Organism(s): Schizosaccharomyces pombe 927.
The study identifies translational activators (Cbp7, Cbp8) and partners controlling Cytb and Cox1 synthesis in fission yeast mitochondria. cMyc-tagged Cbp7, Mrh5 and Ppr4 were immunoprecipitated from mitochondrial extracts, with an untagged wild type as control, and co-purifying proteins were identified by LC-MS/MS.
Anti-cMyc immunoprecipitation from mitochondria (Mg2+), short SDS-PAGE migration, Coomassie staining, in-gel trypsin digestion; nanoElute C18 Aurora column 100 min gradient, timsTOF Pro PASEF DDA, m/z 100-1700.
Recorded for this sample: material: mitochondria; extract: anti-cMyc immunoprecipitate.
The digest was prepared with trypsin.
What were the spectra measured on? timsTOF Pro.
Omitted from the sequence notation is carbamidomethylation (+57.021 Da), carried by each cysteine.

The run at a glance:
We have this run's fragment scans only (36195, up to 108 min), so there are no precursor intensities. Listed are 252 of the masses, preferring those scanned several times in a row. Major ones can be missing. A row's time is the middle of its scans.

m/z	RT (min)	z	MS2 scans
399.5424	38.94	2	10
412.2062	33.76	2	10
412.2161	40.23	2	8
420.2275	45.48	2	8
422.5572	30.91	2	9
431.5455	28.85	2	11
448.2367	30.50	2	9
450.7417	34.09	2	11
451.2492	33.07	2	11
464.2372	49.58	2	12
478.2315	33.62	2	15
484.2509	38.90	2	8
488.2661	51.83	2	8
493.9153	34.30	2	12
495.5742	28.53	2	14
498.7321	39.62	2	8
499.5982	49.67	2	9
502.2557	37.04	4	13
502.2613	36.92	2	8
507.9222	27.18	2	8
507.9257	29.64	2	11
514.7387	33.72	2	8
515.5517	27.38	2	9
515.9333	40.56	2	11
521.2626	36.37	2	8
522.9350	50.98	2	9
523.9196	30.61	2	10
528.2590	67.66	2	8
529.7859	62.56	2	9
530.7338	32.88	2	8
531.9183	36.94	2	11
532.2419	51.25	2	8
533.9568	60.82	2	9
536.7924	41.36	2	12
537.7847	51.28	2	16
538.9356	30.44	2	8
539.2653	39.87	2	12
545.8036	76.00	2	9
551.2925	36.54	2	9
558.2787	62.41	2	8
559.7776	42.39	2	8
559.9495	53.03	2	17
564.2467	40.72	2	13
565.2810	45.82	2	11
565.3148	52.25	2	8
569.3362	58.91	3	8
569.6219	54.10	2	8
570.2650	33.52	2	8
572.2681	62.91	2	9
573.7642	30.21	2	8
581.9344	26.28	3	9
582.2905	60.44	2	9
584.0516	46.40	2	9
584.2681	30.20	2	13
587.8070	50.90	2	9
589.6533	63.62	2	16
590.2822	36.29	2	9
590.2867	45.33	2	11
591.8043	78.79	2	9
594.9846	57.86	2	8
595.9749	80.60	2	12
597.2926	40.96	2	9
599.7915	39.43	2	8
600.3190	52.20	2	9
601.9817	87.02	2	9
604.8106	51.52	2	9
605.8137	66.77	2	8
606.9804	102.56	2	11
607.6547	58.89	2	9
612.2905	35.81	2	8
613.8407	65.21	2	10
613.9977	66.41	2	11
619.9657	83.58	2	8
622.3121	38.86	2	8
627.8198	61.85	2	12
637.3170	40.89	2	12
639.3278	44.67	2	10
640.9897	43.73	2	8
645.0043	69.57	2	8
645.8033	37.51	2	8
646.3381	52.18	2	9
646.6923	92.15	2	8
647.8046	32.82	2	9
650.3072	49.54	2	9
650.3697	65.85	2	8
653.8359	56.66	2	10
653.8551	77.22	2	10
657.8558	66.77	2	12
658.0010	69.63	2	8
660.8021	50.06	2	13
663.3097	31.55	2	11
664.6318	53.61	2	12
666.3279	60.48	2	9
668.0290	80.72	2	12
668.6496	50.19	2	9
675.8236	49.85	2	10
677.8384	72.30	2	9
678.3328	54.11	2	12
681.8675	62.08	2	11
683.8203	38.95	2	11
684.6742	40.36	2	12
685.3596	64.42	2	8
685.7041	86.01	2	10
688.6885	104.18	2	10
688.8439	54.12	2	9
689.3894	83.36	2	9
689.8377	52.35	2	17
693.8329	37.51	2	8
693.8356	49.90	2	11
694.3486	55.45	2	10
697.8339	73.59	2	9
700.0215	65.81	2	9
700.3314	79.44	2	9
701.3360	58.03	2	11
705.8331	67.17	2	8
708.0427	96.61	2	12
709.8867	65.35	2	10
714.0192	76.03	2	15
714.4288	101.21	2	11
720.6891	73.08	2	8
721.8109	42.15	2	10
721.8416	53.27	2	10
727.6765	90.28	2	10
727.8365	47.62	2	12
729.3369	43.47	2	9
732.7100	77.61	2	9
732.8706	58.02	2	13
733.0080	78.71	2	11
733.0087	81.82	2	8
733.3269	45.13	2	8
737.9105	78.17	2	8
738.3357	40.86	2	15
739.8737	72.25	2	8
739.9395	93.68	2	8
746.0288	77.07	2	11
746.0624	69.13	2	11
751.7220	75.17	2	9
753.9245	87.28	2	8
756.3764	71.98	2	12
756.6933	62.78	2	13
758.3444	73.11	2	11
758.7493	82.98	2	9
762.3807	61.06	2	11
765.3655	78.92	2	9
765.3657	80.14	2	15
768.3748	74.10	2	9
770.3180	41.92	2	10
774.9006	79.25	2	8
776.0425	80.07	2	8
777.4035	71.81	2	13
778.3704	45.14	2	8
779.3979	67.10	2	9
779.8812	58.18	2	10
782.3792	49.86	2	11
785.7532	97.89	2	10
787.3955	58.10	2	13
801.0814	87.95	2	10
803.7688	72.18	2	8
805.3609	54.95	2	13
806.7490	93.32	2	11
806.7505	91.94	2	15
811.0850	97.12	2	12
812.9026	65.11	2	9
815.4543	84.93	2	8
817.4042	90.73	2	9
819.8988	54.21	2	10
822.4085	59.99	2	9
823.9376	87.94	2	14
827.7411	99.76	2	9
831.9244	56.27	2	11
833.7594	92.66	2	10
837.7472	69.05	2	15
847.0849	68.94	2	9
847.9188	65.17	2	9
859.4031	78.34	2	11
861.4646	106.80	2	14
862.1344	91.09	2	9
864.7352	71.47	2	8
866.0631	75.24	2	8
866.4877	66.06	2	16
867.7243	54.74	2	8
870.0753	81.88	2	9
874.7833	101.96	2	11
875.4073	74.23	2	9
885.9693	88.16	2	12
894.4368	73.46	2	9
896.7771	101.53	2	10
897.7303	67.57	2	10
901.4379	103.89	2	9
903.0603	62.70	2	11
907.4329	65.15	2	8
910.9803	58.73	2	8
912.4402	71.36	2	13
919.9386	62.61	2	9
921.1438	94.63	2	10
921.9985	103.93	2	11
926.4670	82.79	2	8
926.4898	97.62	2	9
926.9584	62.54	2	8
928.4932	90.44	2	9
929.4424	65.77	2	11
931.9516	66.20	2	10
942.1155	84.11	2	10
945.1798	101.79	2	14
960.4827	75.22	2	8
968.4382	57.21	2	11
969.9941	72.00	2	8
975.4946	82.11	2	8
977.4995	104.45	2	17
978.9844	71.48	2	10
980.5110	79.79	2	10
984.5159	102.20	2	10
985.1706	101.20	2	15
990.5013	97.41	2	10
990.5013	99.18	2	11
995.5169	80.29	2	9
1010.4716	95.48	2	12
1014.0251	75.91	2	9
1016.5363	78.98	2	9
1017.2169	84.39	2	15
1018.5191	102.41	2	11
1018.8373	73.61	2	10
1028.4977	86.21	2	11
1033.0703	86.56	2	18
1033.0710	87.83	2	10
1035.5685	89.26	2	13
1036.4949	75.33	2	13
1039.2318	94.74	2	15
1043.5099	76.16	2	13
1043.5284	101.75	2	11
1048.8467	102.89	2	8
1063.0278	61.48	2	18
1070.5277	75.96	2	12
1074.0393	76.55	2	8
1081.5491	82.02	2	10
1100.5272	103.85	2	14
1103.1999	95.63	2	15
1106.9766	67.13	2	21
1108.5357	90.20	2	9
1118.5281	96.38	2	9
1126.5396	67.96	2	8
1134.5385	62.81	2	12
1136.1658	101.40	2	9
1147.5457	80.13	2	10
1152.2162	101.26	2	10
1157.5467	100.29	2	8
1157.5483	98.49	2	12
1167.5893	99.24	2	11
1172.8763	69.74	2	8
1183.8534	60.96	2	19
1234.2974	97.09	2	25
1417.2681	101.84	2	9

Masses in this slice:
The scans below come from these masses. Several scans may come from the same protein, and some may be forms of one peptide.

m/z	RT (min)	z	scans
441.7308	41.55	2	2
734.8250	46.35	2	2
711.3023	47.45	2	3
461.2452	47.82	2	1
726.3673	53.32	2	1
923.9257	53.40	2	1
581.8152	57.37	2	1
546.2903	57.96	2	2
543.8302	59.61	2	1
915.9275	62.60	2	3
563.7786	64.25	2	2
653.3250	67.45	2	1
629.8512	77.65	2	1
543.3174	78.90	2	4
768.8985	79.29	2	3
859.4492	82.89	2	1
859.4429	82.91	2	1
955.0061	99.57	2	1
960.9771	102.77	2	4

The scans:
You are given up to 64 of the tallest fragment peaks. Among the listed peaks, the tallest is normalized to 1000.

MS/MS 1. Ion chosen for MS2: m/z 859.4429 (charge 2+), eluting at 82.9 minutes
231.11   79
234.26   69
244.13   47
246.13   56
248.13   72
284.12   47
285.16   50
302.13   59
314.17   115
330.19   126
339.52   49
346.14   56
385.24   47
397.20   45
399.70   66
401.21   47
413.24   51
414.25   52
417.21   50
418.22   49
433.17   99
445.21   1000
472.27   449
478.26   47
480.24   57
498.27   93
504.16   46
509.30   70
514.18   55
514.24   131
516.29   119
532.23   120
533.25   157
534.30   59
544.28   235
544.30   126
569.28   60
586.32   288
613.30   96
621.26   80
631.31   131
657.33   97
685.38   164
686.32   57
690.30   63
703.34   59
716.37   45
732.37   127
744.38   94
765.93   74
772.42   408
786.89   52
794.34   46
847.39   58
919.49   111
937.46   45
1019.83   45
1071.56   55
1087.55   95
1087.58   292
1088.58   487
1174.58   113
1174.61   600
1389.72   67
Ranked matches: {"MVVDVSPAFSVNPIDK": 0.99}
Source protein: Uncharacterized protein C21C3.17c (SPBC21C3.17c, Q9P7K7)
Peak labels:
231.11   79 = b2
234.26   69 = ?
244.13   47 = y2-H2O
246.13   56 = ?
248.13   72 = ?
284.12   47 = ?
285.16   50 = ?
302.13   59 = ?
314.17   115 = int VVD
330.19   126 = b3
339.52   49 = ?
346.14   56 = ?
385.24   47 = ?
397.20   45 = ?
399.70   66 = ?
401.21   47 = ?
413.24   51 = int VVDV
414.25   52 = ?
417.21   50 = a4
418.22   49 = ?
433.17   99 = ?
445.21   1000 = b4
472.27   449 = y4
478.26   47 = ?
480.24   57 = ?
498.27   93 = ?
504.16   46 = ?
509.30   70 = ?
514.18   55 = ?
514.24   131 = ?
516.29   119 = a5
532.23   120 = ?
533.25   157 = ?
534.30   59 = ?
544.28   235 = b5
544.30   126 = y10 2+
569.28   60 = y5-NH3
586.32   288 = y5
613.30   96 = b6-H2O
621.26   80 = ?
631.31   131 = b6
657.33   97 = ?
685.38   164 = y6
686.32   57 = ?
690.30   63 = ?
703.34   59 = ?
716.37   45 = ?
732.37   127 = ?
744.38   94 = y14 2+
765.93   74 = ?
772.42   408 = y7
786.89   52 = ?
794.34   46 = ?
847.39   58 = ?
919.49   111 = y8
937.46   45 = ?
1019.83   45 = ?
1071.56   55 = ?
1087.55   95 = ?
1087.58   292 = y10
1088.58   487 = ?
1174.58   113 = ?
1174.61   600 = y11
1389.72   67 = ?

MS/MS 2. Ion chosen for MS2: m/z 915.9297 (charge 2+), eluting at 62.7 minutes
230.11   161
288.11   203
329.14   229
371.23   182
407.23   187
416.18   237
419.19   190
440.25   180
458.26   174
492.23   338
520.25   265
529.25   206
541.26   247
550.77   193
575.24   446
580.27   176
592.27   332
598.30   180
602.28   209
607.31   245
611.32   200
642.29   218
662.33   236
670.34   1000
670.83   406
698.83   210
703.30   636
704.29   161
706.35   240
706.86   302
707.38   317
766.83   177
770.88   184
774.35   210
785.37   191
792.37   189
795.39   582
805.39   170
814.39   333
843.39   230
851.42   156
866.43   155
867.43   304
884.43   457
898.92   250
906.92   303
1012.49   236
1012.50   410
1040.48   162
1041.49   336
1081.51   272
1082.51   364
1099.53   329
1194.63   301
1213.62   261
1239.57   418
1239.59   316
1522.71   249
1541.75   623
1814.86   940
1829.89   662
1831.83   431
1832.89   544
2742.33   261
Ranked matches: {"QTSFQQASSAFQNMQK": 0.90}
Source protein: V-type proton ATPase subunit C (vma5, Q9HDW6)
Peak labels:
230.11   161 = b2
288.11   203 = ?
329.14   229 = ?
371.23   182 = ?
407.23   187 = ?
416.18   237 = ?
419.19   190 = ?
440.25   180 = ?
458.26   174 = ?
492.23   338 = ?
520.25   265 = y4
529.25   206 = ?
541.26   247 = ?
550.77   193 = ?
575.24   446 = b5-NH3
580.27   176 = ?
592.27   332 = b5
598.30   180 = ?
602.28   209 = ?
607.31   245 = ?
611.32   200 = ?
642.29   218 = ?
662.33   236 = ?
670.34   1000 = ?
670.83   406 = ?
698.83   210 = ?
703.30   636 = b6-NH3
704.29   161 = ?
706.35   240 = ?
706.86   302 = ?
707.38   317 = ?
766.83   177 = ?
770.88   184 = ?
774.35   210 = b7-NH3
785.37   191 = ?
792.37   189 = y14-H2O 2+
795.39   582 = y6
805.39   170 = ?
814.39   333 = ?
843.39   230 = y15-NH3 2+
851.42   156 = ?
866.43   155 = y7
867.43   304 = ?
884.43   457 = ?
898.92   250 = ?
906.92   303 = parent-H2O 2+
1012.49   236 = ?
1012.50   410 = ?
1040.48   162 = y9
1041.49   336 = ?
1081.51   272 = ?
1082.51   364 = ?
1099.53   329 = ?
1194.63   301 = ?
1213.62   261 = ?
1239.57   418 = ?
1239.59   316 = y11
1522.71   249 = ?
1541.75   623 = ?
1814.86   940 = ?
1829.89   662 = ?
1831.83   431 = ?
1832.89   544 = ?
2742.33   261 = ?

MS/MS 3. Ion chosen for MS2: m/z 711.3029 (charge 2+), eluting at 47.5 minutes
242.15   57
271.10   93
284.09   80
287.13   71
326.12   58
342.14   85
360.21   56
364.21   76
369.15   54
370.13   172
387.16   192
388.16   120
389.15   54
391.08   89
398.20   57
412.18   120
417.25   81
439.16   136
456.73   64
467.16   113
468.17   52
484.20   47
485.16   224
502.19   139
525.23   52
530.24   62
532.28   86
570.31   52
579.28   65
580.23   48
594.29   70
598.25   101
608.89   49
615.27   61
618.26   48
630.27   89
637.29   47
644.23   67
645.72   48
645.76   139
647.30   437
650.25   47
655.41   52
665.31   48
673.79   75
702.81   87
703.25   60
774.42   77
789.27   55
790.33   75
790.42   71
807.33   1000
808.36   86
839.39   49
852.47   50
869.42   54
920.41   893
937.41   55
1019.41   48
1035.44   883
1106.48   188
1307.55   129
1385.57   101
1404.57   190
Ranked matches: {"GGSNADLCDDIER": 0.99}
Source protein: V-type proton ATPase subunit C (vma5, Q9HDW6)
Peak labels:
242.15   57 = ?
271.10   93 = ?
284.09   80 = ?
287.13   71 = ?
326.12   58 = ?
342.14   85 = ?
360.21   56 = ?
364.21   76 = ?
369.15   54 = b5-H2O
370.13   172 = b5-NH3
387.16   192 = b5
388.16   120 = ?
389.15   54 = int DLC
391.08   89 = ?
398.20   57 = ?
412.18   120 = ?
417.25   81 = y3
439.16   136 = ?
456.73   64 = ?
467.16   113 = ?
468.17   52 = ?
484.20   47 = ?
485.16   224 = b6-NH3
502.19   139 = b6
525.23   52 = ?
530.24   62 = ?
532.28   86 = y4
570.31   52 = ?
579.28   65 = ?
580.23   48 = ?
594.29   70 = ?
598.25   101 = b7-NH3
608.89   49 = ?
615.27   61 = b7
618.26   48 = ?
630.27   89 = y5-NH3
637.29   47 = ?
644.23   67 = ?
645.72   48 = ?
645.76   139 = y11-NH3 2+
647.30   437 = y5
650.25   47 = ?
655.41   52 = ?
665.31   48 = ?
673.79   75 = y12-H2O 2+
702.81   87 = ?
703.25   60 = ?
774.42   77 = ?
789.27   55 = ?
790.33   75 = ?
790.42   71 = ?
807.33   1000 = y6
808.36   86 = ?
839.39   49 = ?
852.47   50 = ?
869.42   54 = ?
920.41   893 = y7
937.41   55 = ?
1019.41   48 = ?
1035.44   883 = y8
1106.48   188 = y9
1307.55   129 = y11
1385.57   101 = ?
1404.57   190 = ?

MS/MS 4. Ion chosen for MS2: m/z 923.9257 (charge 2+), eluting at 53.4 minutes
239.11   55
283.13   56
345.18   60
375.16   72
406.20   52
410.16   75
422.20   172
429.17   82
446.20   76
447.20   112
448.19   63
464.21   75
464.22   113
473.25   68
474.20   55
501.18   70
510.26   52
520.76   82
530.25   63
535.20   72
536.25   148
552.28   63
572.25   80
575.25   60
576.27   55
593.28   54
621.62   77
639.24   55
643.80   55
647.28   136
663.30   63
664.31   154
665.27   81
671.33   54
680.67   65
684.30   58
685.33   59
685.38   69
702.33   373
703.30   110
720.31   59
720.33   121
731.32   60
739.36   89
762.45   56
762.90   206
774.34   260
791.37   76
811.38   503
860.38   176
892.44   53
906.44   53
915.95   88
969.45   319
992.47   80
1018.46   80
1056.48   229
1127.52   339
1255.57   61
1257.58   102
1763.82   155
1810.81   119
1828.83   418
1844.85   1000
Compared with scan 2, this peptide measures about 15.99 Da heavier. Shifted by that mass: that scan's y4 to 536.25, y6 to 811.38, y9 to 1056.48, y11 to 1255.57.
Ranked matches: {"QTSFQQASSAFQNM(ox)QK": 0.99}
Source protein: V-type proton ATPase subunit C (vma5, Q9HDW6)
Peak labels:
239.11   55 = ?
283.13   56 = ?
345.18   60 = ?
375.16   72 = ?
406.20   52 = ?
410.16   75 = ?
422.20   172 = y3
429.17   82 = ?
446.20   76 = b4-H2O
447.20   112 = ?
448.19   63 = ?
464.21   75 = ?
464.22   113 = ?
473.25   68 = ?
474.20   55 = ?
501.18   70 = ?
510.26   52 = ?
520.76   82 = ?
530.25   63 = ?
535.20   72 = ?
536.25   148 = y4
552.28   63 = ?
572.25   80 = ?
575.25   60 = b5-NH3
576.27   55 = ?
593.28   54 = ?
621.62   77 = ?
639.24   55 = ?
643.80   55 = ?
647.28   136 = y5-NH3
663.30   63 = ?
664.31   154 = y5
665.27   81 = ?
671.33   54 = ?
680.67   65 = ?
684.30   58 = ?
685.33   59 = ?
685.38   69 = ?
702.33   373 = b6-H2O
703.30   110 = b6-NH3
720.31   59 = ?
720.33   121 = b6
731.32   60 = ?
739.36   89 = ?
762.45   56 = ?
762.90   206 = ?
774.34   260 = b7-NH3
791.37   76 = b7
811.38   503 = y6
860.38   176 = b8-H2O
892.44   53 = ?
906.44   53 = ?
915.95   88 = ?
969.45   319 = y8
992.47   80 = y9-CH4SO
1018.46   80 = b10-H2O
1056.48   229 = y9
1127.52   339 = y10
1255.57   61 = y11
1257.58   102 = ?
1763.82   155 = ?
1810.81   119 = ?
1828.83   418 = ?
1844.85   1000 = ?

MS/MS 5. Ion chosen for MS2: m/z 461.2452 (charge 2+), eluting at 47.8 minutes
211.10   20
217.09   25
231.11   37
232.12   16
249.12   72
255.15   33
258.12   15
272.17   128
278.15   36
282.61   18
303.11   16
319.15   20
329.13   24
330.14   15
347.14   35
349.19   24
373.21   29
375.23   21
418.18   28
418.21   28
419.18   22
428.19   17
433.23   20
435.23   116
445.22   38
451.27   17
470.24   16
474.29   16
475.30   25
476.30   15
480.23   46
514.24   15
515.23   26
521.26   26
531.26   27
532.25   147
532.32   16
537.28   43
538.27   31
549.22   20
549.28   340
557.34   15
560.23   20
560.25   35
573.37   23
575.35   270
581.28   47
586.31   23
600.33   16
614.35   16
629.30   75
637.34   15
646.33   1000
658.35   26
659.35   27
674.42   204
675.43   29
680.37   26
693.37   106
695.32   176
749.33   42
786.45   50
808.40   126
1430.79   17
Ranked matches: {"ILNTMAMK": 0.90}
Source protein: Heat shock protein 78, mitochondrial (hsp78, O74402)
Peak labels:
211.10   20 = ?
217.09   25 = ?
231.11   37 = ?
232.12   16 = ?
249.12   72 = ?
255.15   33 = ?
258.12   15 = ?
272.17   128 = ?
278.15   36 = y2
282.61   18 = ?
303.11   16 = ?
319.15   20 = ?
329.13   24 = ?
330.14   15 = ?
347.14   35 = ?
349.19   24 = y3
373.21   29 = ?
375.23   21 = ?
418.18   28 = ?
418.21   28 = ?
419.18   22 = ?
428.19   17 = ?
433.23   20 = ?
435.23   116 = ?
445.22   38 = ?
451.27   17 = ?
470.24   16 = ?
474.29   16 = ?
475.30   25 = ?
476.30   15 = ?
480.23   46 = y4
514.24   15 = ?
515.23   26 = ?
521.26   26 = ?
531.26   27 = ?
532.25   147 = ?
532.32   16 = ?
537.28   43 = ?
538.27   31 = ?
549.22   20 = ?
549.28   340 = ?
557.34   15 = ?
560.23   20 = ?
560.25   35 = ?
573.37   23 = ?
575.35   270 = ?
581.28   47 = y5
586.31   23 = ?
600.33   16 = ?
614.35   16 = ?
629.30   75 = ?
637.34   15 = ?
646.33   1000 = ?
658.35   26 = ?
659.35   27 = ?
674.42   204 = ?
675.43   29 = ?
680.37   26 = ?
693.37   106 = ?
695.32   176 = y6
749.33   42 = ?
786.45   50 = ?
808.40   126 = y7
1430.79   17 = ?

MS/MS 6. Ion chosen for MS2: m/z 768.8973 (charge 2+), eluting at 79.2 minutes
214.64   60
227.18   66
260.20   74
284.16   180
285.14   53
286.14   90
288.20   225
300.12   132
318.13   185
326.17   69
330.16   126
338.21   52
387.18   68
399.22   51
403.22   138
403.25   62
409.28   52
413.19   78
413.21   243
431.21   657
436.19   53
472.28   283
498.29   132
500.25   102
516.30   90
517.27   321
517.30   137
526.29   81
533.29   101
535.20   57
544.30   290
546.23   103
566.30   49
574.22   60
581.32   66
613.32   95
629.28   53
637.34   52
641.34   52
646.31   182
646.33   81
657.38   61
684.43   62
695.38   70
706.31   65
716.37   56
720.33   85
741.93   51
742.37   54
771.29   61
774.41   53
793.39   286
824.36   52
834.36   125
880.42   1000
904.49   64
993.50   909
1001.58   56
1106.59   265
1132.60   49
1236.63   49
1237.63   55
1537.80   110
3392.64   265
Ranked matches: {"ITSEIISFENDIR": 0.99}
Source protein: V-type proton ATPase subunit C (vma5, Q9HDW6)
Peak labels:
214.64   60 = ?
227.18   66 = int II
260.20   74 = ?
284.16   180 = b3-H2O
285.14   53 = ?
286.14   90 = ?
288.20   225 = y2
300.12   132 = ?
318.13   185 = ?
326.17   69 = ?
330.16   126 = int SEI
338.21   52 = ?
387.18   68 = ?
399.22   51 = ?
403.22   138 = a4
403.25   62 = ?
409.28   52 = ?
413.19   78 = ?
413.21   243 = b4-H2O
431.21   657 = b4
436.19   53 = ?
472.28   283 = ?
498.29   132 = ?
500.25   102 = y4-NH3
516.30   90 = a5
517.27   321 = y4
517.30   137 = ?
526.29   81 = b5-H2O
533.29   101 = ?
535.20   57 = ?
544.30   290 = b5
546.23   103 = ?
566.30   49 = ?
574.22   60 = ?
581.32   66 = ?
613.32   95 = ?
629.28   53 = y5-NH3
637.34   52 = ?
641.34   52 = ?
646.31   182 = y5
646.33   81 = ?
657.38   61 = b6
684.43   62 = ?
695.38   70 = ?
706.31   65 = ?
716.37   56 = ?
720.33   85 = ?
741.93   51 = ?
742.37   54 = ?
771.29   61 = ?
774.41   53 = ?
793.39   286 = y6
824.36   52 = ?
834.36   125 = ?
880.42   1000 = y7
904.49   64 = ?
993.50   909 = y8
1001.58   56 = ?
1106.59   265 = y9
1132.60   49 = ?
1236.63   49 = ?
1237.63   55 = ?
1537.80   110 = ?
3392.64   265 = ?

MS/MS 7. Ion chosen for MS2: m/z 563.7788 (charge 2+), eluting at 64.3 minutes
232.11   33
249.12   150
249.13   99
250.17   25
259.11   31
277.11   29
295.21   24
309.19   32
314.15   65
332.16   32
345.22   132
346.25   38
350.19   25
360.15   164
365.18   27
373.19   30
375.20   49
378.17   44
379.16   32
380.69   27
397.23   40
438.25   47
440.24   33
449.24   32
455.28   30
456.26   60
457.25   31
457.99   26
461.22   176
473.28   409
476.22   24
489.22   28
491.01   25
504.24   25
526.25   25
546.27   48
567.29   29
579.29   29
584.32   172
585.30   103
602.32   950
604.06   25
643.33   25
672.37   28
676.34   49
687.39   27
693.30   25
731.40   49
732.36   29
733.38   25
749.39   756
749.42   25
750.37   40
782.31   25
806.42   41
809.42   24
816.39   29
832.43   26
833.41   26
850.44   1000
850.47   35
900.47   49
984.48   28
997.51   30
Ranked matches: {"EFTFEQGLR": 0.99}
Source protein: V-type proton ATPase subunit C (vma5, Q9HDW6)
Peak labels:
232.11   33 = ?
249.12   150 = a2
249.13   99 = ?
250.17   25 = ?
259.11   31 = b2-H2O
277.11   29 = b2
295.21   24 = ?
309.19   32 = ?
314.15   65 = ?
332.16   32 = ?
345.22   132 = y3
346.25   38 = ?
350.19   25 = ?
360.15   164 = b3-H2O
365.18   27 = ?
373.19   30 = ?
375.20   49 = y6 2+
378.17   44 = b3
379.16   32 = ?
380.69   27 = ?
397.23   40 = ?
438.25   47 = ?
440.24   33 = ?
449.24   32 = ?
455.28   30 = ?
456.26   60 = y4-NH3
457.25   31 = ?
457.99   26 = ?
461.22   176 = ?
473.28   409 = y4
476.22   24 = ?
489.22   28 = ?
491.01   25 = ?
504.24   25 = ?
526.25   25 = ?
546.27   48 = ?
567.29   29 = ?
579.29   29 = ?
584.32   172 = y5-H2O
585.30   103 = y5-NH3
602.32   950 = y5
604.06   25 = ?
643.33   25 = ?
672.37   28 = ?
676.34   49 = ?
687.39   27 = ?
693.30   25 = ?
731.40   49 = ?
732.36   29 = y6-NH3
733.38   25 = ?
749.39   756 = y6
749.42   25 = ?
750.37   40 = ?
782.31   25 = ?
806.42   41 = ?
809.42   24 = ?
816.39   29 = ?
832.43   26 = y7-H2O
833.41   26 = y7-NH3
850.44   1000 = y7
850.47   35 = ?
900.47   49 = ?
984.48   28 = ?
997.51   30 = y8

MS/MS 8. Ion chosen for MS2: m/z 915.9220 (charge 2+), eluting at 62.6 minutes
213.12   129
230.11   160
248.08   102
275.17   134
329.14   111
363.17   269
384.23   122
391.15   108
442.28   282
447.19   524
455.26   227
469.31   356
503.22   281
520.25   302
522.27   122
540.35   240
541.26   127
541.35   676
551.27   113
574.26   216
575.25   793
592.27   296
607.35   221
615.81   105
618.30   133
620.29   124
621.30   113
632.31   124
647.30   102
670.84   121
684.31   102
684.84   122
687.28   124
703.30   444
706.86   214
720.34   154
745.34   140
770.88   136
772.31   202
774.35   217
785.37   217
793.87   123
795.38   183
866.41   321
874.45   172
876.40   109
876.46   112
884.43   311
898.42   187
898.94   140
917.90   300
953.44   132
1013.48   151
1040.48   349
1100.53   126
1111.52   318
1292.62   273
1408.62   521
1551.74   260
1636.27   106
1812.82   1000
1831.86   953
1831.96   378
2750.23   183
The same precursor as scan 2 and at about the same time. Shared peaks include scan 2's b2, b5, y4, y6, y7 and y9.
Ranked matches: {"QTSFQQASSAFQNMQK": 0.99}
Source protein: V-type proton ATPase subunit C (vma5, Q9HDW6)
Peak labels:
213.12   129 = ?
230.11   160 = b2
248.08   102 = ?
275.17   134 = y2
329.14   111 = ?
363.17   269 = ?
384.23   122 = ?
391.15   108 = ?
442.28   282 = ?
447.19   524 = b4-NH3
455.26   227 = ?
469.31   356 = ?
503.22   281 = y4-NH3
520.25   302 = y4
522.27   122 = ?
540.35   240 = ?
541.26   127 = ?
541.35   676 = ?
551.27   113 = ?
574.26   216 = b5-H2O
575.25   793 = b5-NH3
592.27   296 = b5
607.35   221 = ?
615.81   105 = ?
618.30   133 = ?
620.29   124 = y11 2+
621.30   113 = ?
632.31   124 = ?
647.30   102 = ?
670.84   121 = ?
684.31   102 = y12 2+
684.84   122 = ?
687.28   124 = ?
703.30   444 = b6-NH3
706.86   214 = ?
720.34   154 = b6
745.34   140 = ?
770.88   136 = ?
772.31   202 = ?
774.35   217 = b7-NH3
785.37   217 = ?
793.87   123 = ?
795.38   183 = y6
866.41   321 = y7
874.45   172 = ?
876.40   109 = ?
876.46   112 = ?
884.43   311 = ?
898.42   187 = ?
898.94   140 = ?
917.90   300 = ?
953.44   132 = y8
1013.48   151 = ?
1040.48   349 = y9
1100.53   126 = ?
1111.52   318 = y10
1292.62   273 = ?
1408.62   521 = b13-NH3
1551.74   260 = ?
1636.27   106 = ?
1812.82   1000 = ?
1831.86   953 = ?
1831.96   378 = ?
2750.23   183 = ?

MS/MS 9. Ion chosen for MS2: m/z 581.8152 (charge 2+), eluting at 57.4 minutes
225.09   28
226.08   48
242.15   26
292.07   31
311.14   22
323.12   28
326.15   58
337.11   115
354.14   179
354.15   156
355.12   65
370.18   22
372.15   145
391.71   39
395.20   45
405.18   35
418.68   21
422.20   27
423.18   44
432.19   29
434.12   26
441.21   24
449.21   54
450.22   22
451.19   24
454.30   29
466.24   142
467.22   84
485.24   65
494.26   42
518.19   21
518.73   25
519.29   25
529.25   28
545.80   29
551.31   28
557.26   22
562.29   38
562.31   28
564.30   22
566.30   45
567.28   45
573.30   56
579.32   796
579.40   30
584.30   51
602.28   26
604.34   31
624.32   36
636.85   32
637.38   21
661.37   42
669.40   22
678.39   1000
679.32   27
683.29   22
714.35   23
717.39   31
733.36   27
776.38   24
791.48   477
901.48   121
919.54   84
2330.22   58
Ranked matches: {"ENQLVIAGYR": 0.99}
Source protein: Uncharacterized protein C19G7.17 (SPBC19G7.17, O42965)
Peak labels:
225.09   28 = ?
226.08   48 = b2-H2O
242.15   26 = int QL
292.07   31 = ?
311.14   22 = ?
323.12   28 = ?
326.15   58 = ?
337.11   115 = ?
354.14   179 = b3-H2O
354.15   156 = ?
355.12   65 = b3-NH3
370.18   22 = ?
372.15   145 = b3
391.71   39 = ?
395.20   45 = y3
405.18   35 = ?
418.68   21 = ?
422.20   27 = ?
423.18   44 = ?
432.19   29 = ?
434.12   26 = ?
441.21   24 = ?
449.21   54 = y4-NH3
450.22   22 = ?
451.19   24 = ?
454.30   29 = int QLVI
466.24   142 = y4
467.22   84 = b4-H2O
485.24   65 = b4
494.26   42 = ?
518.19   21 = ?
518.73   25 = ?
519.29   25 = ?
529.25   28 = ?
545.80   29 = ?
551.31   28 = ?
557.26   22 = ?
562.29   38 = ?
562.31   28 = y5-NH3
564.30   22 = ?
566.30   45 = b5-H2O
567.28   45 = b5-NH3
573.30   56 = parent-NH3 2+
579.32   796 = y5
579.40   30 = ?
584.30   51 = b5
602.28   26 = ?
604.34   31 = ?
624.32   36 = ?
636.85   32 = ?
637.38   21 = ?
661.37   42 = y6-NH3
669.40   22 = ?
678.39   1000 = y6
679.32   27 = ?
683.29   22 = ?
714.35   23 = ?
717.39   31 = ?
733.36   27 = ?
776.38   24 = ?
791.48   477 = y7
901.48   121 = ?
919.54   84 = y8
2330.22   58 = ?

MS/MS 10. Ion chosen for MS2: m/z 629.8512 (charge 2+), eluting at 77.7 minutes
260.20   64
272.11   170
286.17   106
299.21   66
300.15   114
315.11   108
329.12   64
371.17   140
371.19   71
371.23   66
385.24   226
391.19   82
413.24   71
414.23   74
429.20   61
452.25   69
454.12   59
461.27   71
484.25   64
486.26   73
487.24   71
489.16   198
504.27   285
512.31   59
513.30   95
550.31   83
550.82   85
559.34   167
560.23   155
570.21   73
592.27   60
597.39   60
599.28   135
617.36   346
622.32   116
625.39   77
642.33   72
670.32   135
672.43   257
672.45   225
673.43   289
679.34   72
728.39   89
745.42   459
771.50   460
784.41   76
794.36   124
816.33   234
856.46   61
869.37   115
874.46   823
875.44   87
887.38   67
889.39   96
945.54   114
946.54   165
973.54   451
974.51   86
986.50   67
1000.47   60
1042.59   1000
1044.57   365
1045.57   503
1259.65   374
Ranked matches: {"TLAVEQLLSER": 0.99}
Source protein: Factor arrest protein 11 (far11, O13665)
Peak labels:
260.20   64 = ?
272.11   170 = ?
286.17   106 = b3
299.21   66 = ?
300.15   114 = int AVE
315.11   108 = ?
329.12   64 = ?
371.17   140 = ?
371.19   71 = int EQL
371.23   66 = ?
385.24   226 = b4
391.19   82 = y3
413.24   71 = int LAVE
414.23   74 = ?
429.20   61 = ?
452.25   69 = ?
454.12   59 = ?
461.27   71 = ?
484.25   64 = ?
486.26   73 = ?
487.24   71 = y4-NH3
489.16   198 = ?
504.27   285 = y4
512.31   59 = ?
513.30   95 = ?
550.31   83 = ?
550.82   85 = ?
559.34   167 = ?
560.23   155 = ?
570.21   73 = ?
592.27   60 = ?
597.39   60 = ?
599.28   135 = ?
617.36   346 = y5
622.32   116 = ?
625.39   77 = ?
642.33   72 = ?
670.32   135 = ?
672.43   257 = ?
672.45   225 = ?
673.43   289 = ?
679.34   72 = ?
728.39   89 = y6-NH3
745.42   459 = y6
771.50   460 = ?
784.41   76 = ?
794.36   124 = ?
816.33   234 = ?
856.46   61 = y7-H2O
869.37   115 = ?
874.46   823 = y7
875.44   87 = ?
887.38   67 = ?
889.39   96 = ?
945.54   114 = ?
946.54   165 = ?
973.54   451 = y8
974.51   86 = ?
986.50   67 = ?
1000.47   60 = ?
1042.59   1000 = ?
1044.57   365 = y9
1045.57   503 = ?
1259.65   374 = ?

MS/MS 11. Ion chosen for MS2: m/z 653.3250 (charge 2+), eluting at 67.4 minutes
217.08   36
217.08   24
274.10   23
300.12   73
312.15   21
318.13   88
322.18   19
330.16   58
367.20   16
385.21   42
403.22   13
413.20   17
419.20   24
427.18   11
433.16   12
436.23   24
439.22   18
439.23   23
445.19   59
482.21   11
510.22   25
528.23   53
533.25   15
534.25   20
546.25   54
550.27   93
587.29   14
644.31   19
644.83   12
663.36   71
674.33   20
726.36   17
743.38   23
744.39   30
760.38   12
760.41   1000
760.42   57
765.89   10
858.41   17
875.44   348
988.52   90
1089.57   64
Ranked matches: {"TDTLDPINNFR": 0.99}
Source protein: Uncharacterized protein C19G7.17 (SPBC19G7.17, O42965)
Peak labels:
217.08   36 = ?
217.08   24 = b2
274.10   23 = ?
300.12   73 = b3-H2O
312.15   21 = int DTL-H2O
318.13   88 = b3
322.18   19 = y2
330.16   58 = int DTL
367.20   16 = ?
385.21   42 = ?
403.22   13 = ?
413.20   17 = b4-H2O
419.20   24 = y3-NH3
427.18   11 = ?
433.16   12 = ?
436.23   24 = y3
439.22   18 = ?
439.23   23 = ?
445.19   59 = int DTLD
482.21   11 = ?
510.22   25 = ?
528.23   53 = b5-H2O
533.25   15 = y4-NH3
534.25   20 = ?
546.25   54 = b5
550.27   93 = y4
587.29   14 = ?
644.31   19 = parent-H2O 2+
644.83   12 = ?
663.36   71 = y5
674.33   20 = ?
726.36   17 = ?
743.38   23 = y6-NH3
744.39   30 = ?
760.38   12 = ?
760.41   1000 = y6
760.42   57 = ?
765.89   10 = ?
858.41   17 = y7-NH3
875.44   348 = y7
988.52   90 = y8
1089.57   64 = y9

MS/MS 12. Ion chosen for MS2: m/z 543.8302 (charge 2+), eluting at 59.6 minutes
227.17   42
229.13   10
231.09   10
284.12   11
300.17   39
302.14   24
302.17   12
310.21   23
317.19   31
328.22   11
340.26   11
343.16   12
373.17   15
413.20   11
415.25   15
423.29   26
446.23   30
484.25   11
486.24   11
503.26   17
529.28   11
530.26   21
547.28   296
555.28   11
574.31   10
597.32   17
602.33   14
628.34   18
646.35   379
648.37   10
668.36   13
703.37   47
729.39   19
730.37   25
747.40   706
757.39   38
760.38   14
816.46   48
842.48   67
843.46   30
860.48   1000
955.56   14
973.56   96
Ranked matches: {"IILTVTEAAR": 0.99}
Source protein: Heat shock protein 78, mitochondrial (hsp78, O74402)
Peak labels:
227.17   42 = b2
229.13   10 = y2-NH3
231.09   10 = ?
284.12   11 = int TEA-H2O
300.17   39 = y3-NH3
302.14   24 = int TEA
302.17   12 = ?
310.21   23 = int ILT-H2O
317.19   31 = y3
328.22   11 = int ILT
340.26   11 = b3
343.16   12 = ?
373.17   15 = int TEAA
413.20   11 = ?
415.25   15 = int LTVT
423.29   26 = b4-H2O
446.23   30 = y4
484.25   11 = ?
486.24   11 = ?
503.26   17 = ?
529.28   11 = y5-H2O
530.26   21 = y5-NH3
547.28   296 = y5
555.28   11 = ?
574.31   10 = ?
597.32   17 = ?
602.33   14 = ?
628.34   18 = y6-H2O
646.35   379 = y6
648.37   10 = ?
668.36   13 = ?
703.37   47 = ?
729.39   19 = y7-H2O
730.37   25 = y7-NH3
747.40   706 = y7
757.39   38 = ?
760.38   14 = ?
816.46   48 = ?
842.48   67 = y8-H2O
843.46   30 = y8-NH3
860.48   1000 = y8
955.56   14 = y9-H2O
973.56   96 = y9

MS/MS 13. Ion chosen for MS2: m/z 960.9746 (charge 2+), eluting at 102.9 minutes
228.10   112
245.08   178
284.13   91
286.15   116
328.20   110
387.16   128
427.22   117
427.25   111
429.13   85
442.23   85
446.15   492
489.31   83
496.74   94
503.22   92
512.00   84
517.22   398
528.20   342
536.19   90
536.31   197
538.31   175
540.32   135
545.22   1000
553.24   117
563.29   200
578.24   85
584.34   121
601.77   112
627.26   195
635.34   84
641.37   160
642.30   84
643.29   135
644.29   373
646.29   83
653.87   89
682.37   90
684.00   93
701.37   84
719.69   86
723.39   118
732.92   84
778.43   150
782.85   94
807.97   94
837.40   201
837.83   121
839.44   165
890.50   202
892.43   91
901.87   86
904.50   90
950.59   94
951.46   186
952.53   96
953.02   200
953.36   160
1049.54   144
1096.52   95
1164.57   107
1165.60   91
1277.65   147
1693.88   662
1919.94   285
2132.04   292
Ranked matches: {"SDENVVIDVLDGELEFK": 0.90}
Source protein: Heat shock protein 78, mitochondrial (hsp78, O74402)
Peak labels:
228.10   112 = ?
245.08   178 = ?
284.13   91 = ?
286.15   116 = ?
328.20   110 = ?
387.16   128 = ?
427.22   117 = ?
427.25   111 = ?
429.13   85 = b4-NH3
442.23   85 = int ENVV
446.15   492 = b4
489.31   83 = ?
496.74   94 = ?
503.22   92 = ?
512.00   84 = ?
517.22   398 = a5
528.20   342 = b5-NH3
536.19   90 = ?
536.31   197 = y4
538.31   175 = ?
540.32   135 = ?
545.22   1000 = b5
553.24   117 = ?
563.29   200 = ?
578.24   85 = ?
584.34   121 = ?
601.77   112 = ?
627.26   195 = b6-NH3
635.34   84 = ?
641.37   160 = ?
642.30   84 = ?
643.29   135 = ?
644.29   373 = b6
646.29   83 = ?
653.87   89 = ?
682.37   90 = ?
684.00   93 = ?
701.37   84 = ?
719.69   86 = ?
723.39   118 = ?
732.92   84 = ?
778.43   150 = ?
782.85   94 = ?
807.97   94 = ?
837.40   201 = y7
837.83   121 = ?
839.44   165 = ?
890.50   202 = ?
892.43   91 = ?
901.87   86 = ?
904.50   90 = ?
950.59   94 = ?
951.46   186 = ?
952.53   96 = ?
953.02   200 = ?
953.36   160 = ?
1049.54   144 = y9
1096.52   95 = ?
1164.57   107 = y10
1165.60   91 = ?
1277.65   147 = y11
1693.88   662 = ?
1919.94   285 = ?
2132.04   292 = ?

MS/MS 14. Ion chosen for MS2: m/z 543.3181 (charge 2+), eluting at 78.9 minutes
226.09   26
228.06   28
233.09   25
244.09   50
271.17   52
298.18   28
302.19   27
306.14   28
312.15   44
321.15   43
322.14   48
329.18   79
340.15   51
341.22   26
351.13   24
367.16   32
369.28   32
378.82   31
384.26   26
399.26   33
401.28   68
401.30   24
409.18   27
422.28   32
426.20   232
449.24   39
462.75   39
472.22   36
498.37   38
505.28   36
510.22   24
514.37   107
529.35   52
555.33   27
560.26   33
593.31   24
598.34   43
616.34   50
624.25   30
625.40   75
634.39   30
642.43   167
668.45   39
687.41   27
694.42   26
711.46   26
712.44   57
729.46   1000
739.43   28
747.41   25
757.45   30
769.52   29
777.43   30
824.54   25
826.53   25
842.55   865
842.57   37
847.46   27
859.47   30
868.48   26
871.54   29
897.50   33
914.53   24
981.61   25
Ranked matches: {"DQLSQLLLR": 0.99}
Source protein: Vacuolar fusion protein mon1 (mon1, Q10150)
Peak labels:
226.09   26 = b2-H2O
228.06   28 = ?
233.09   25 = ?
244.09   50 = b2
271.17   52 = ?
298.18   28 = ?
302.19   27 = ?
306.14   28 = ?
312.15   44 = ?
321.15   43 = ?
322.14   48 = ?
329.18   79 = a3
340.15   51 = b3-NH3
341.22   26 = ?
351.13   24 = ?
367.16   32 = ?
369.28   32 = ?
378.82   31 = ?
384.26   26 = y3-NH3
399.26   33 = ?
401.28   68 = y3
401.30   24 = ?
409.18   27 = ?
422.28   32 = ?
426.20   232 = b4-H2O
449.24   39 = ?
462.75   39 = ?
472.22   36 = ?
498.37   38 = ?
505.28   36 = ?
510.22   24 = ?
514.37   107 = y4
529.35   52 = ?
555.33   27 = ?
560.26   33 = ?
593.31   24 = ?
598.34   43 = ?
616.34   50 = ?
624.25   30 = ?
625.40   75 = y5-NH3
634.39   30 = ?
642.43   167 = y5
668.45   39 = ?
687.41   27 = ?
694.42   26 = ?
711.46   26 = y6-H2O
712.44   57 = y6-NH3
729.46   1000 = y6
739.43   28 = ?
747.41   25 = ?
757.45   30 = ?
769.52   29 = ?
777.43   30 = ?
824.54   25 = y7-H2O
826.53   25 = ?
842.55   865 = y7
842.57   37 = ?
847.46   27 = ?
859.47   30 = ?
868.48   26 = ?
871.54   29 = ?
897.50   33 = ?
914.53   24 = ?
981.61   25 = ?

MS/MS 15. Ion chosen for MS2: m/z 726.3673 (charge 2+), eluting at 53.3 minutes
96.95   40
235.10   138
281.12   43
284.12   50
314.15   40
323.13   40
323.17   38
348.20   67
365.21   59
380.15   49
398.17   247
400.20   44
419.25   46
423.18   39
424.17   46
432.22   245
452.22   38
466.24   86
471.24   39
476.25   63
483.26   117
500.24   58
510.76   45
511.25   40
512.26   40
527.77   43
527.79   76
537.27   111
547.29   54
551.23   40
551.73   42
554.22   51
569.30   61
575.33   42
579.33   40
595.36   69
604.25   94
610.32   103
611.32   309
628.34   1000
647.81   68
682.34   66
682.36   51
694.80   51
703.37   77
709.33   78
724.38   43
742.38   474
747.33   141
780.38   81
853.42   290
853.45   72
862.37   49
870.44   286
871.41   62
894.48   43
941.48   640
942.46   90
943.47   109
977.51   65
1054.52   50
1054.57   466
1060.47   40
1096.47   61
Ranked matches: {"YAYLAQNPVGNNK": 0.99}
Source protein: V-type proton ATPase subunit C (vma5, Q9HDW6)
Peak labels:
96.95   40 = ?
235.10   138 = b2
281.12   43 = ?
284.12   50 = ?
314.15   40 = ?
323.13   40 = ?
323.17   38 = ?
348.20   67 = ?
365.21   59 = ?
380.15   49 = b3-H2O
398.17   247 = b3
400.20   44 = ?
419.25   46 = ?
423.18   39 = ?
424.17   46 = ?
432.22   245 = y4
452.22   38 = ?
466.24   86 = ?
471.24   39 = y9 2+
476.25   63 = int YLAQ
483.26   117 = a4
500.24   58 = ?
510.76   45 = ?
511.25   40 = b4
512.26   40 = ?
527.77   43 = ?
527.79   76 = y10 2+
537.27   111 = ?
547.29   54 = ?
551.23   40 = ?
551.73   42 = ?
554.22   51 = ?
569.30   61 = ?
575.33   42 = ?
579.33   40 = ?
595.36   69 = ?
604.25   94 = ?
610.32   103 = ?
611.32   309 = y6-NH3
628.34   1000 = y6
647.81   68 = ?
682.34   66 = ?
682.36   51 = ?
694.80   51 = ?
703.37   77 = ?
709.33   78 = ?
724.38   43 = ?
742.38   474 = y7
747.33   141 = ?
780.38   81 = ?
853.42   290 = y8-NH3
853.45   72 = ?
862.37   49 = ?
870.44   286 = y8
871.41   62 = ?
894.48   43 = ?
941.48   640 = y9
942.46   90 = ?
943.47   109 = ?
977.51   65 = ?
1054.52   50 = ?
1054.57   466 = y10
1060.47   40 = ?
1096.47   61 = ?

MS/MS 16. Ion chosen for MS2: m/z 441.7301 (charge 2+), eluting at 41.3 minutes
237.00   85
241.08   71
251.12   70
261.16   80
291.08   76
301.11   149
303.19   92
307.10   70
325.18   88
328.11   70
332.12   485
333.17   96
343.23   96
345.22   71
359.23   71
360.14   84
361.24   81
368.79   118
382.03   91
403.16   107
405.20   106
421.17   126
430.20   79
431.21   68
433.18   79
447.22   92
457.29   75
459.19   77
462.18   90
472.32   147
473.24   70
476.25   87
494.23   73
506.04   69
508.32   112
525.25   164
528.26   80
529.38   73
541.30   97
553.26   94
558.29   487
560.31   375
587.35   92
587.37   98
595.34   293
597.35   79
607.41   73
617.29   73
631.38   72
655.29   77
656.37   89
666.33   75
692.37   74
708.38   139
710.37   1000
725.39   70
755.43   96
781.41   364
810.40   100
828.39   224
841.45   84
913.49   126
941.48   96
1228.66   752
Ranked matches: {"TADSFITK": 0.99}
Source protein: V-type proton ATPase subunit C (vma5, Q9HDW6)
Peak labels:
237.00   85 = ?
241.08   71 = ?
251.12   70 = ?
261.16   80 = ?
291.08   76 = ?
301.11   149 = ?
303.19   92 = ?
307.10   70 = ?
325.18   88 = ?
328.11   70 = ?
332.12   485 = ?
333.17   96 = ?
343.23   96 = y3-H2O
345.22   71 = ?
359.23   71 = ?
360.14   84 = ?
361.24   81 = y3
368.79   118 = ?
382.03   91 = ?
403.16   107 = ?
405.20   106 = ?
421.17   126 = ?
430.20   79 = ?
431.21   68 = ?
433.18   79 = ?
447.22   92 = ?
457.29   75 = ?
459.19   77 = ?
462.18   90 = ?
472.32   147 = ?
473.24   70 = ?
476.25   87 = ?
494.23   73 = ?
506.04   69 = ?
508.32   112 = y4
525.25   164 = ?
528.26   80 = ?
529.38   73 = ?
541.30   97 = ?
553.26   94 = ?
558.29   487 = ?
560.31   375 = ?
587.35   92 = ?
587.37   98 = ?
595.34   293 = y5
597.35   79 = ?
607.41   73 = ?
617.29   73 = b6-H2O
631.38   72 = ?
655.29   77 = ?
656.37   89 = ?
666.33   75 = ?
692.37   74 = ?
708.38   139 = ?
710.37   1000 = y6
725.39   70 = ?
755.43   96 = ?
781.41   364 = y7
810.40   100 = ?
828.39   224 = ?
841.45   84 = ?
913.49   126 = ?
941.48   96 = ?
1228.66   752 = ?

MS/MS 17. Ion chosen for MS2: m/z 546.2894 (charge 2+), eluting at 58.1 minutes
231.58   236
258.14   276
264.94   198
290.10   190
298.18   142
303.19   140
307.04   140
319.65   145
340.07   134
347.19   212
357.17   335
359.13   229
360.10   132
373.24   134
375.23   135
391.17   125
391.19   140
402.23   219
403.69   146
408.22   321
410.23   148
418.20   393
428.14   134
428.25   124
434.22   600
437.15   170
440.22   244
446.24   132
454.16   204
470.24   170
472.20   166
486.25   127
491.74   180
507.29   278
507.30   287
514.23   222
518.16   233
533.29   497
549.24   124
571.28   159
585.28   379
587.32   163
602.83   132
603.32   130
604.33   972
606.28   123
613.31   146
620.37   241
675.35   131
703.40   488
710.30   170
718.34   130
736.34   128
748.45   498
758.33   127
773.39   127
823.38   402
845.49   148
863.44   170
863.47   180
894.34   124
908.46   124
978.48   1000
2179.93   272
Ranked matches: {"IDDQIVFNK": 0.99}
Source protein: Heat shock protein 78, mitochondrial (hsp78, O74402)
Peak labels:
231.58   236 = ?
258.14   276 = ?
264.94   198 = ?
290.10   190 = ?
298.18   142 = ?
303.19   140 = ?
307.04   140 = ?
319.65   145 = ?
340.07   134 = ?
347.19   212 = ?
357.17   335 = ?
359.13   229 = ?
360.10   132 = ?
373.24   134 = ?
375.23   135 = ?
391.17   125 = ?
391.19   140 = y3-NH3
402.23   219 = ?
403.69   146 = ?
408.22   321 = y3
410.23   148 = ?
418.20   393 = ?
428.14   134 = ?
428.25   124 = ?
434.22   600 = ?
437.15   170 = ?
440.22   244 = ?
446.24   132 = ?
454.16   204 = ?
470.24   170 = ?
472.20   166 = b4
486.25   127 = ?
491.74   180 = ?
507.29   278 = y4
507.30   287 = ?
514.23   222 = ?
518.16   233 = ?
533.29   497 = ?
549.24   124 = ?
571.28   159 = ?
585.28   379 = b5
587.32   163 = ?
602.83   132 = ?
603.32   130 = ?
604.33   972 = ?
606.28   123 = ?
613.31   146 = ?
620.37   241 = y5
675.35   131 = ?
703.40   488 = ?
710.30   170 = ?
718.34   130 = ?
736.34   128 = ?
748.45   498 = y6
758.33   127 = ?
773.39   127 = ?
823.38   402 = ?
845.49   148 = ?
863.44   170 = ?
863.47   180 = y7
894.34   124 = ?
908.46   124 = ?
978.48   1000 = y8
2179.93   272 = ?

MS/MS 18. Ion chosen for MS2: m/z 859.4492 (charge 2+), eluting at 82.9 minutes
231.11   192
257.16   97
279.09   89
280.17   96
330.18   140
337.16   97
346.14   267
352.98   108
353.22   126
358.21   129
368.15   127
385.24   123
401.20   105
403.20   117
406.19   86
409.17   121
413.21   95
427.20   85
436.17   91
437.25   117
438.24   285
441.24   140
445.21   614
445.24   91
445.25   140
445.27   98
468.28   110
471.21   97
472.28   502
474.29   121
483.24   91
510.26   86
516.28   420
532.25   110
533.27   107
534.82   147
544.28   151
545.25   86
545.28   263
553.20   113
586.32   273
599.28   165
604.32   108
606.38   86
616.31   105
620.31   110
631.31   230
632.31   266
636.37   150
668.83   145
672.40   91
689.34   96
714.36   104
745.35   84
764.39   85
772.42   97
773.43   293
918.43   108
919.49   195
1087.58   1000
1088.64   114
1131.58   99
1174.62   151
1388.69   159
The same precursor as scan 1 and at about the same time. Shared peaks include scan 1's b5, b6, y4, y5, y7, y8, y10 and y11.
Ranked matches: {"MVVDVSPAFSVNPIDK": 0.99}
Source protein: Uncharacterized protein C21C3.17c (SPBC21C3.17c, Q9P7K7)
Peak labels:
231.11   192 = b2
257.16   97 = ?
279.09   89 = ?
280.17   96 = ?
330.18   140 = b3
337.16   97 = ?
346.14   267 = ?
352.98   108 = ?
353.22   126 = ?
358.21   129 = ?
368.15   127 = ?
385.24   123 = ?
401.20   105 = int VDVS
403.20   117 = int SPAF
406.19   86 = ?
409.17   121 = ?
413.21   95 = ?
427.20   85 = b4-H2O
436.17   91 = ?
437.25   117 = ?
438.24   285 = ?
441.24   140 = ?
445.21   614 = b4
445.24   91 = ?
445.25   140 = ?
445.27   98 = ?
468.28   110 = ?
471.21   97 = ?
472.28   502 = y4
474.29   121 = ?
483.24   91 = ?
510.26   86 = ?
516.28   420 = a5
532.25   110 = ?
533.27   107 = ?
534.82   147 = ?
544.28   151 = b5
545.25   86 = ?
545.28   263 = ?
553.20   113 = ?
586.32   273 = y5
599.28   165 = ?
604.32   108 = ?
606.38   86 = ?
616.31   105 = int PAFSVN
620.31   110 = ?
631.31   230 = b6
632.31   266 = ?
636.37   150 = ?
668.83   145 = ?
672.40   91 = ?
689.34   96 = ?
714.36   104 = ?
745.35   84 = ?
764.39   85 = ?
772.42   97 = y7
773.43   293 = ?
918.43   108 = ?
919.49   195 = y8
1087.58   1000 = y10
1088.64   114 = ?
1131.58   99 = ?
1174.62   151 = y11
1388.69   159 = y13

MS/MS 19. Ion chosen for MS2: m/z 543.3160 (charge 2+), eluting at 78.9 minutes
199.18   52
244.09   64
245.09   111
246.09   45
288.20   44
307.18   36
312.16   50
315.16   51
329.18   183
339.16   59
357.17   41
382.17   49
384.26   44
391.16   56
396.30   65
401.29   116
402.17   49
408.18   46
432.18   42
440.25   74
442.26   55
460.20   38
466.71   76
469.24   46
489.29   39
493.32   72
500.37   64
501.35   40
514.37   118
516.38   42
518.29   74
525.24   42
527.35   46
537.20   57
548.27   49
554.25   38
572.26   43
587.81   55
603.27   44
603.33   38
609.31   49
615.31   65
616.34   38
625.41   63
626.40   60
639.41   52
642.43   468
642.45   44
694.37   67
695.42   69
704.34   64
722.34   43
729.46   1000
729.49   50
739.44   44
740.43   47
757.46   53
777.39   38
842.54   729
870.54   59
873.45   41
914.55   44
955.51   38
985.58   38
Same precursor as scan 14 and at about the same time. The peaks in common include scan 14's b2, y3, y4, y5, y6 and y7.
Ranked matches: {"DQLSQLLLR": 0.99}
Source protein: Vacuolar fusion protein mon1 (mon1, Q10150)
Peak labels:
199.18   52 = ?
244.09   64 = b2
245.09   111 = ?
246.09   45 = ?
288.20   44 = y2
307.18   36 = ?
312.16   50 = ?
315.16   51 = ?
329.18   183 = a3
339.16   59 = b3-H2O
357.17   41 = b3
382.17   49 = ?
384.26   44 = y3-NH3
391.16   56 = ?
396.30   65 = ?
401.29   116 = y3
402.17   49 = ?
408.18   46 = ?
432.18   42 = ?
440.25   74 = ?
442.26   55 = int LSQL
460.20   38 = ?
466.71   76 = ?
469.24   46 = ?
489.29   39 = ?
493.32   72 = ?
500.37   64 = ?
501.35   40 = ?
514.37   118 = y4
516.38   42 = ?
518.29   74 = ?
525.24   42 = ?
527.35   46 = ?
537.20   57 = ?
548.27   49 = ?
554.25   38 = b5-H2O
572.26   43 = b5
587.81   55 = ?
603.27   44 = ?
603.33   38 = ?
609.31   49 = ?
615.31   65 = ?
616.34   38 = ?
625.41   63 = y5-NH3
626.40   60 = ?
639.41   52 = ?
642.43   468 = y5
642.45   44 = ?
694.37   67 = ?
695.42   69 = ?
704.34   64 = ?
722.34   43 = ?
729.46   1000 = y6
729.49   50 = ?
739.44   44 = ?
740.43   47 = ?
757.46   53 = ?
777.39   38 = ?
842.54   729 = y7
870.54   59 = ?
873.45   41 = ?
914.55   44 = ?
955.51   38 = ?
985.58   38 = ?

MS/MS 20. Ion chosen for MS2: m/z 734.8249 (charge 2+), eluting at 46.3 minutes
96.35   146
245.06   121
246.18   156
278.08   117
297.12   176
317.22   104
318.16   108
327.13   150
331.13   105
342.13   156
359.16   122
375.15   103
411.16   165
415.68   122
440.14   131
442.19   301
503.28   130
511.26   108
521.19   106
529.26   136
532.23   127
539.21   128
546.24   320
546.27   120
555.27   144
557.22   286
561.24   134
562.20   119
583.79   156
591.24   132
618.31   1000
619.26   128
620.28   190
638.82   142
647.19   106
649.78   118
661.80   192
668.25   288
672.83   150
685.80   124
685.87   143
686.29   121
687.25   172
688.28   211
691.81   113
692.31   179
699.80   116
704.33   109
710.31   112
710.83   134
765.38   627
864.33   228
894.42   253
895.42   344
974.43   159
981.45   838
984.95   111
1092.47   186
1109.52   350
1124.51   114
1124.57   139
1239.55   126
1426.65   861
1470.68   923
Ranked matches: {"ETEQSEFDDAAVK": 0.99}
Source protein: V-type proton ATPase subunit C (vma5, Q9HDW6)
Peak labels:
96.35   146 = ?
245.06   121 = ?
246.18   156 = y2
278.08   117 = ?
297.12   176 = ?
317.22   104 = y3
318.16   108 = ?
327.13   150 = ?
331.13   105 = ?
342.13   156 = b3-H2O
359.16   122 = ?
375.15   103 = ?
411.16   165 = ?
415.68   122 = ?
440.14   131 = ?
442.19   301 = ?
503.28   130 = y5
511.26   108 = ?
521.19   106 = ?
529.26   136 = ?
532.23   127 = ?
539.21   128 = ?
546.24   320 = ?
546.27   120 = ?
555.27   144 = y10 2+
557.22   286 = b5-H2O
561.24   134 = ?
562.20   119 = ?
583.79   156 = ?
591.24   132 = ?
618.31   1000 = y6
619.26   128 = ?
620.28   190 = ?
638.82   142 = ?
647.19   106 = ?
649.78   118 = ?
661.80   192 = y12-NH3 2+
668.25   288 = ?
672.83   150 = ?
685.80   124 = ?
685.87   143 = ?
686.29   121 = ?
687.25   172 = b6-NH3
688.28   211 = ?
691.81   113 = ?
692.31   179 = ?
699.80   116 = ?
704.33   109 = ?
710.31   112 = ?
710.83   134 = ?
765.38   627 = y7
864.33   228 = ?
894.42   253 = y8
895.42   344 = ?
974.43   159 = ?
981.45   838 = y9
984.95   111 = ?
1092.47   186 = y10-NH3
1109.52   350 = y10
1124.51   114 = ?
1124.57   139 = ?
1239.55   126 = ?
1426.65   861 = ?
1470.68   923 = ?

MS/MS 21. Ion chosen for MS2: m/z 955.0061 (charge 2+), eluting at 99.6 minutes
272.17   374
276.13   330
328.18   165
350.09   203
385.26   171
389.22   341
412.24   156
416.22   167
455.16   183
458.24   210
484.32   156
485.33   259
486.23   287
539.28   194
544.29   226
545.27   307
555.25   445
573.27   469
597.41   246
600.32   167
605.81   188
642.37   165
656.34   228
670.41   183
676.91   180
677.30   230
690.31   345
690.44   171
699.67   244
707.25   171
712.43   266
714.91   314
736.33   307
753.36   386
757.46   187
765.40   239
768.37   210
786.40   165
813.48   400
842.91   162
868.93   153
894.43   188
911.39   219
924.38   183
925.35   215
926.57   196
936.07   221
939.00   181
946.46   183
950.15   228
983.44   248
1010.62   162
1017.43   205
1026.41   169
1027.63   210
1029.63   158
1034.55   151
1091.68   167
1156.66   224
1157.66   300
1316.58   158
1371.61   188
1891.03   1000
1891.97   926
Ranked matches: {"QFLNSYETLTDLVIPR": 0.99}
Source protein: V-type proton ATPase subunit C (vma5, Q9HDW6)
Peak labels:
272.17   374 = y2
276.13   330 = b2
328.18   165 = ?
350.09   203 = ?
385.26   171 = y3
389.22   341 = b3
412.24   156 = ?
416.22   167 = ?
455.16   183 = ?
458.24   210 = ?
484.32   156 = y4
485.33   259 = ?
486.23   287 = b4-NH3
539.28   194 = ?
544.29   226 = ?
545.27   307 = ?
555.25   445 = ?
573.27   469 = b5-NH3
597.41   246 = y5
600.32   167 = ?
605.81   188 = ?
642.37   165 = ?
656.34   228 = ?
670.41   183 = ?
676.91   180 = ?
677.30   230 = ?
690.31   345 = ?
690.44   171 = ?
699.67   244 = ?
707.25   171 = ?
712.43   266 = y6
714.91   314 = ?
736.33   307 = b6-NH3
753.36   386 = b6
757.46   187 = ?
765.40   239 = ?
768.37   210 = ?
786.40   165 = ?
813.48   400 = y7
842.91   162 = ?
868.93   153 = ?
894.43   188 = ?
911.39   219 = ?
924.38   183 = ?
925.35   215 = ?
926.57   196 = y8
936.07   221 = ?
939.00   181 = ?
946.46   183 = ?
950.15   228 = ?
983.44   248 = b8
1010.62   162 = ?
1017.43   205 = ?
1026.41   169 = ?
1027.63   210 = y9
1029.63   158 = ?
1034.55   151 = ?
1091.68   167 = ?
1156.66   224 = y10
1157.66   300 = y10 isotope
1316.58   158 = ?
1371.61   188 = ?
1891.03   1000 = ?
1891.97   926 = ?

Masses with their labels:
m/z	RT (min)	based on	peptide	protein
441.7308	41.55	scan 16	TADSFITK	vma5
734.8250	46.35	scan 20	ETEQSEFDDAAVK	vma5
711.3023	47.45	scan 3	GGSNADLCDDIER	vma5
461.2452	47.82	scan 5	ILNTMAMK	hsp78
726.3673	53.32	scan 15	YAYLAQNPVGNNK	vma5
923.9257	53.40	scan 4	QTSFQQASSAFQNM(ox)QK	vma5
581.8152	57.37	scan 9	ENQLVIAGYR	SPBC19G7.17
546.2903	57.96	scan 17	IDDQIVFNK	hsp78
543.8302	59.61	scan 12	IILTVTEAAR	hsp78
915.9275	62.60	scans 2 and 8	QTSFQQASSAFQNMQK	vma5
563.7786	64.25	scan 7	EFTFEQGLR	vma5
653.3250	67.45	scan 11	TDTLDPINNFR	SPBC19G7.17
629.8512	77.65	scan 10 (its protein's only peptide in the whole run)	TLAVEQLLSER	far11 (rests on one peptide)
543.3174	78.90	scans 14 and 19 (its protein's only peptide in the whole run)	DQLSQLLLR	mon1 (rests on one peptide)
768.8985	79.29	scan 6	ITSEIISFENDIR	vma5
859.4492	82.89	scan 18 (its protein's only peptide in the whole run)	MVVDVSPAFSVNPIDK	SPBC21C3.17c (rests on one peptide)
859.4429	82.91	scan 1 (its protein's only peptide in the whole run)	MVVDVSPAFSVNPIDK	SPBC21C3.17c (rests on one peptide)
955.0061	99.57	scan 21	QFLNSYETLTDLVIPR	vma5
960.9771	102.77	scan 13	SDENVVIDVLDGELEFK	hsp78

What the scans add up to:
- Scans 2, 3, 4, 6, 7, 8, 15, 16, 20 and 21: 8 peptides of V-type proton ATPase subunit C (vma5, Q9HDW6). These scans cover residues 15-27, 130-142, 145-160, 201-216, 238-245, 255-276 and 344-356 of its 394 residues.
- Scans 5, 12, 13 and 17: 4 peptides of Heat shock protein 78, mitochondrial (hsp78, O74402). These scans cover residues 691-699, 725-734, 759-766 and 774-790 of its 803 residues.
- Scans 9 and 11: 2 peptides of Uncharacterized protein C19G7.17 (SPBC19G7.17, O42965). These scans cover residues 57-67 and 400-409 of its 475 residues.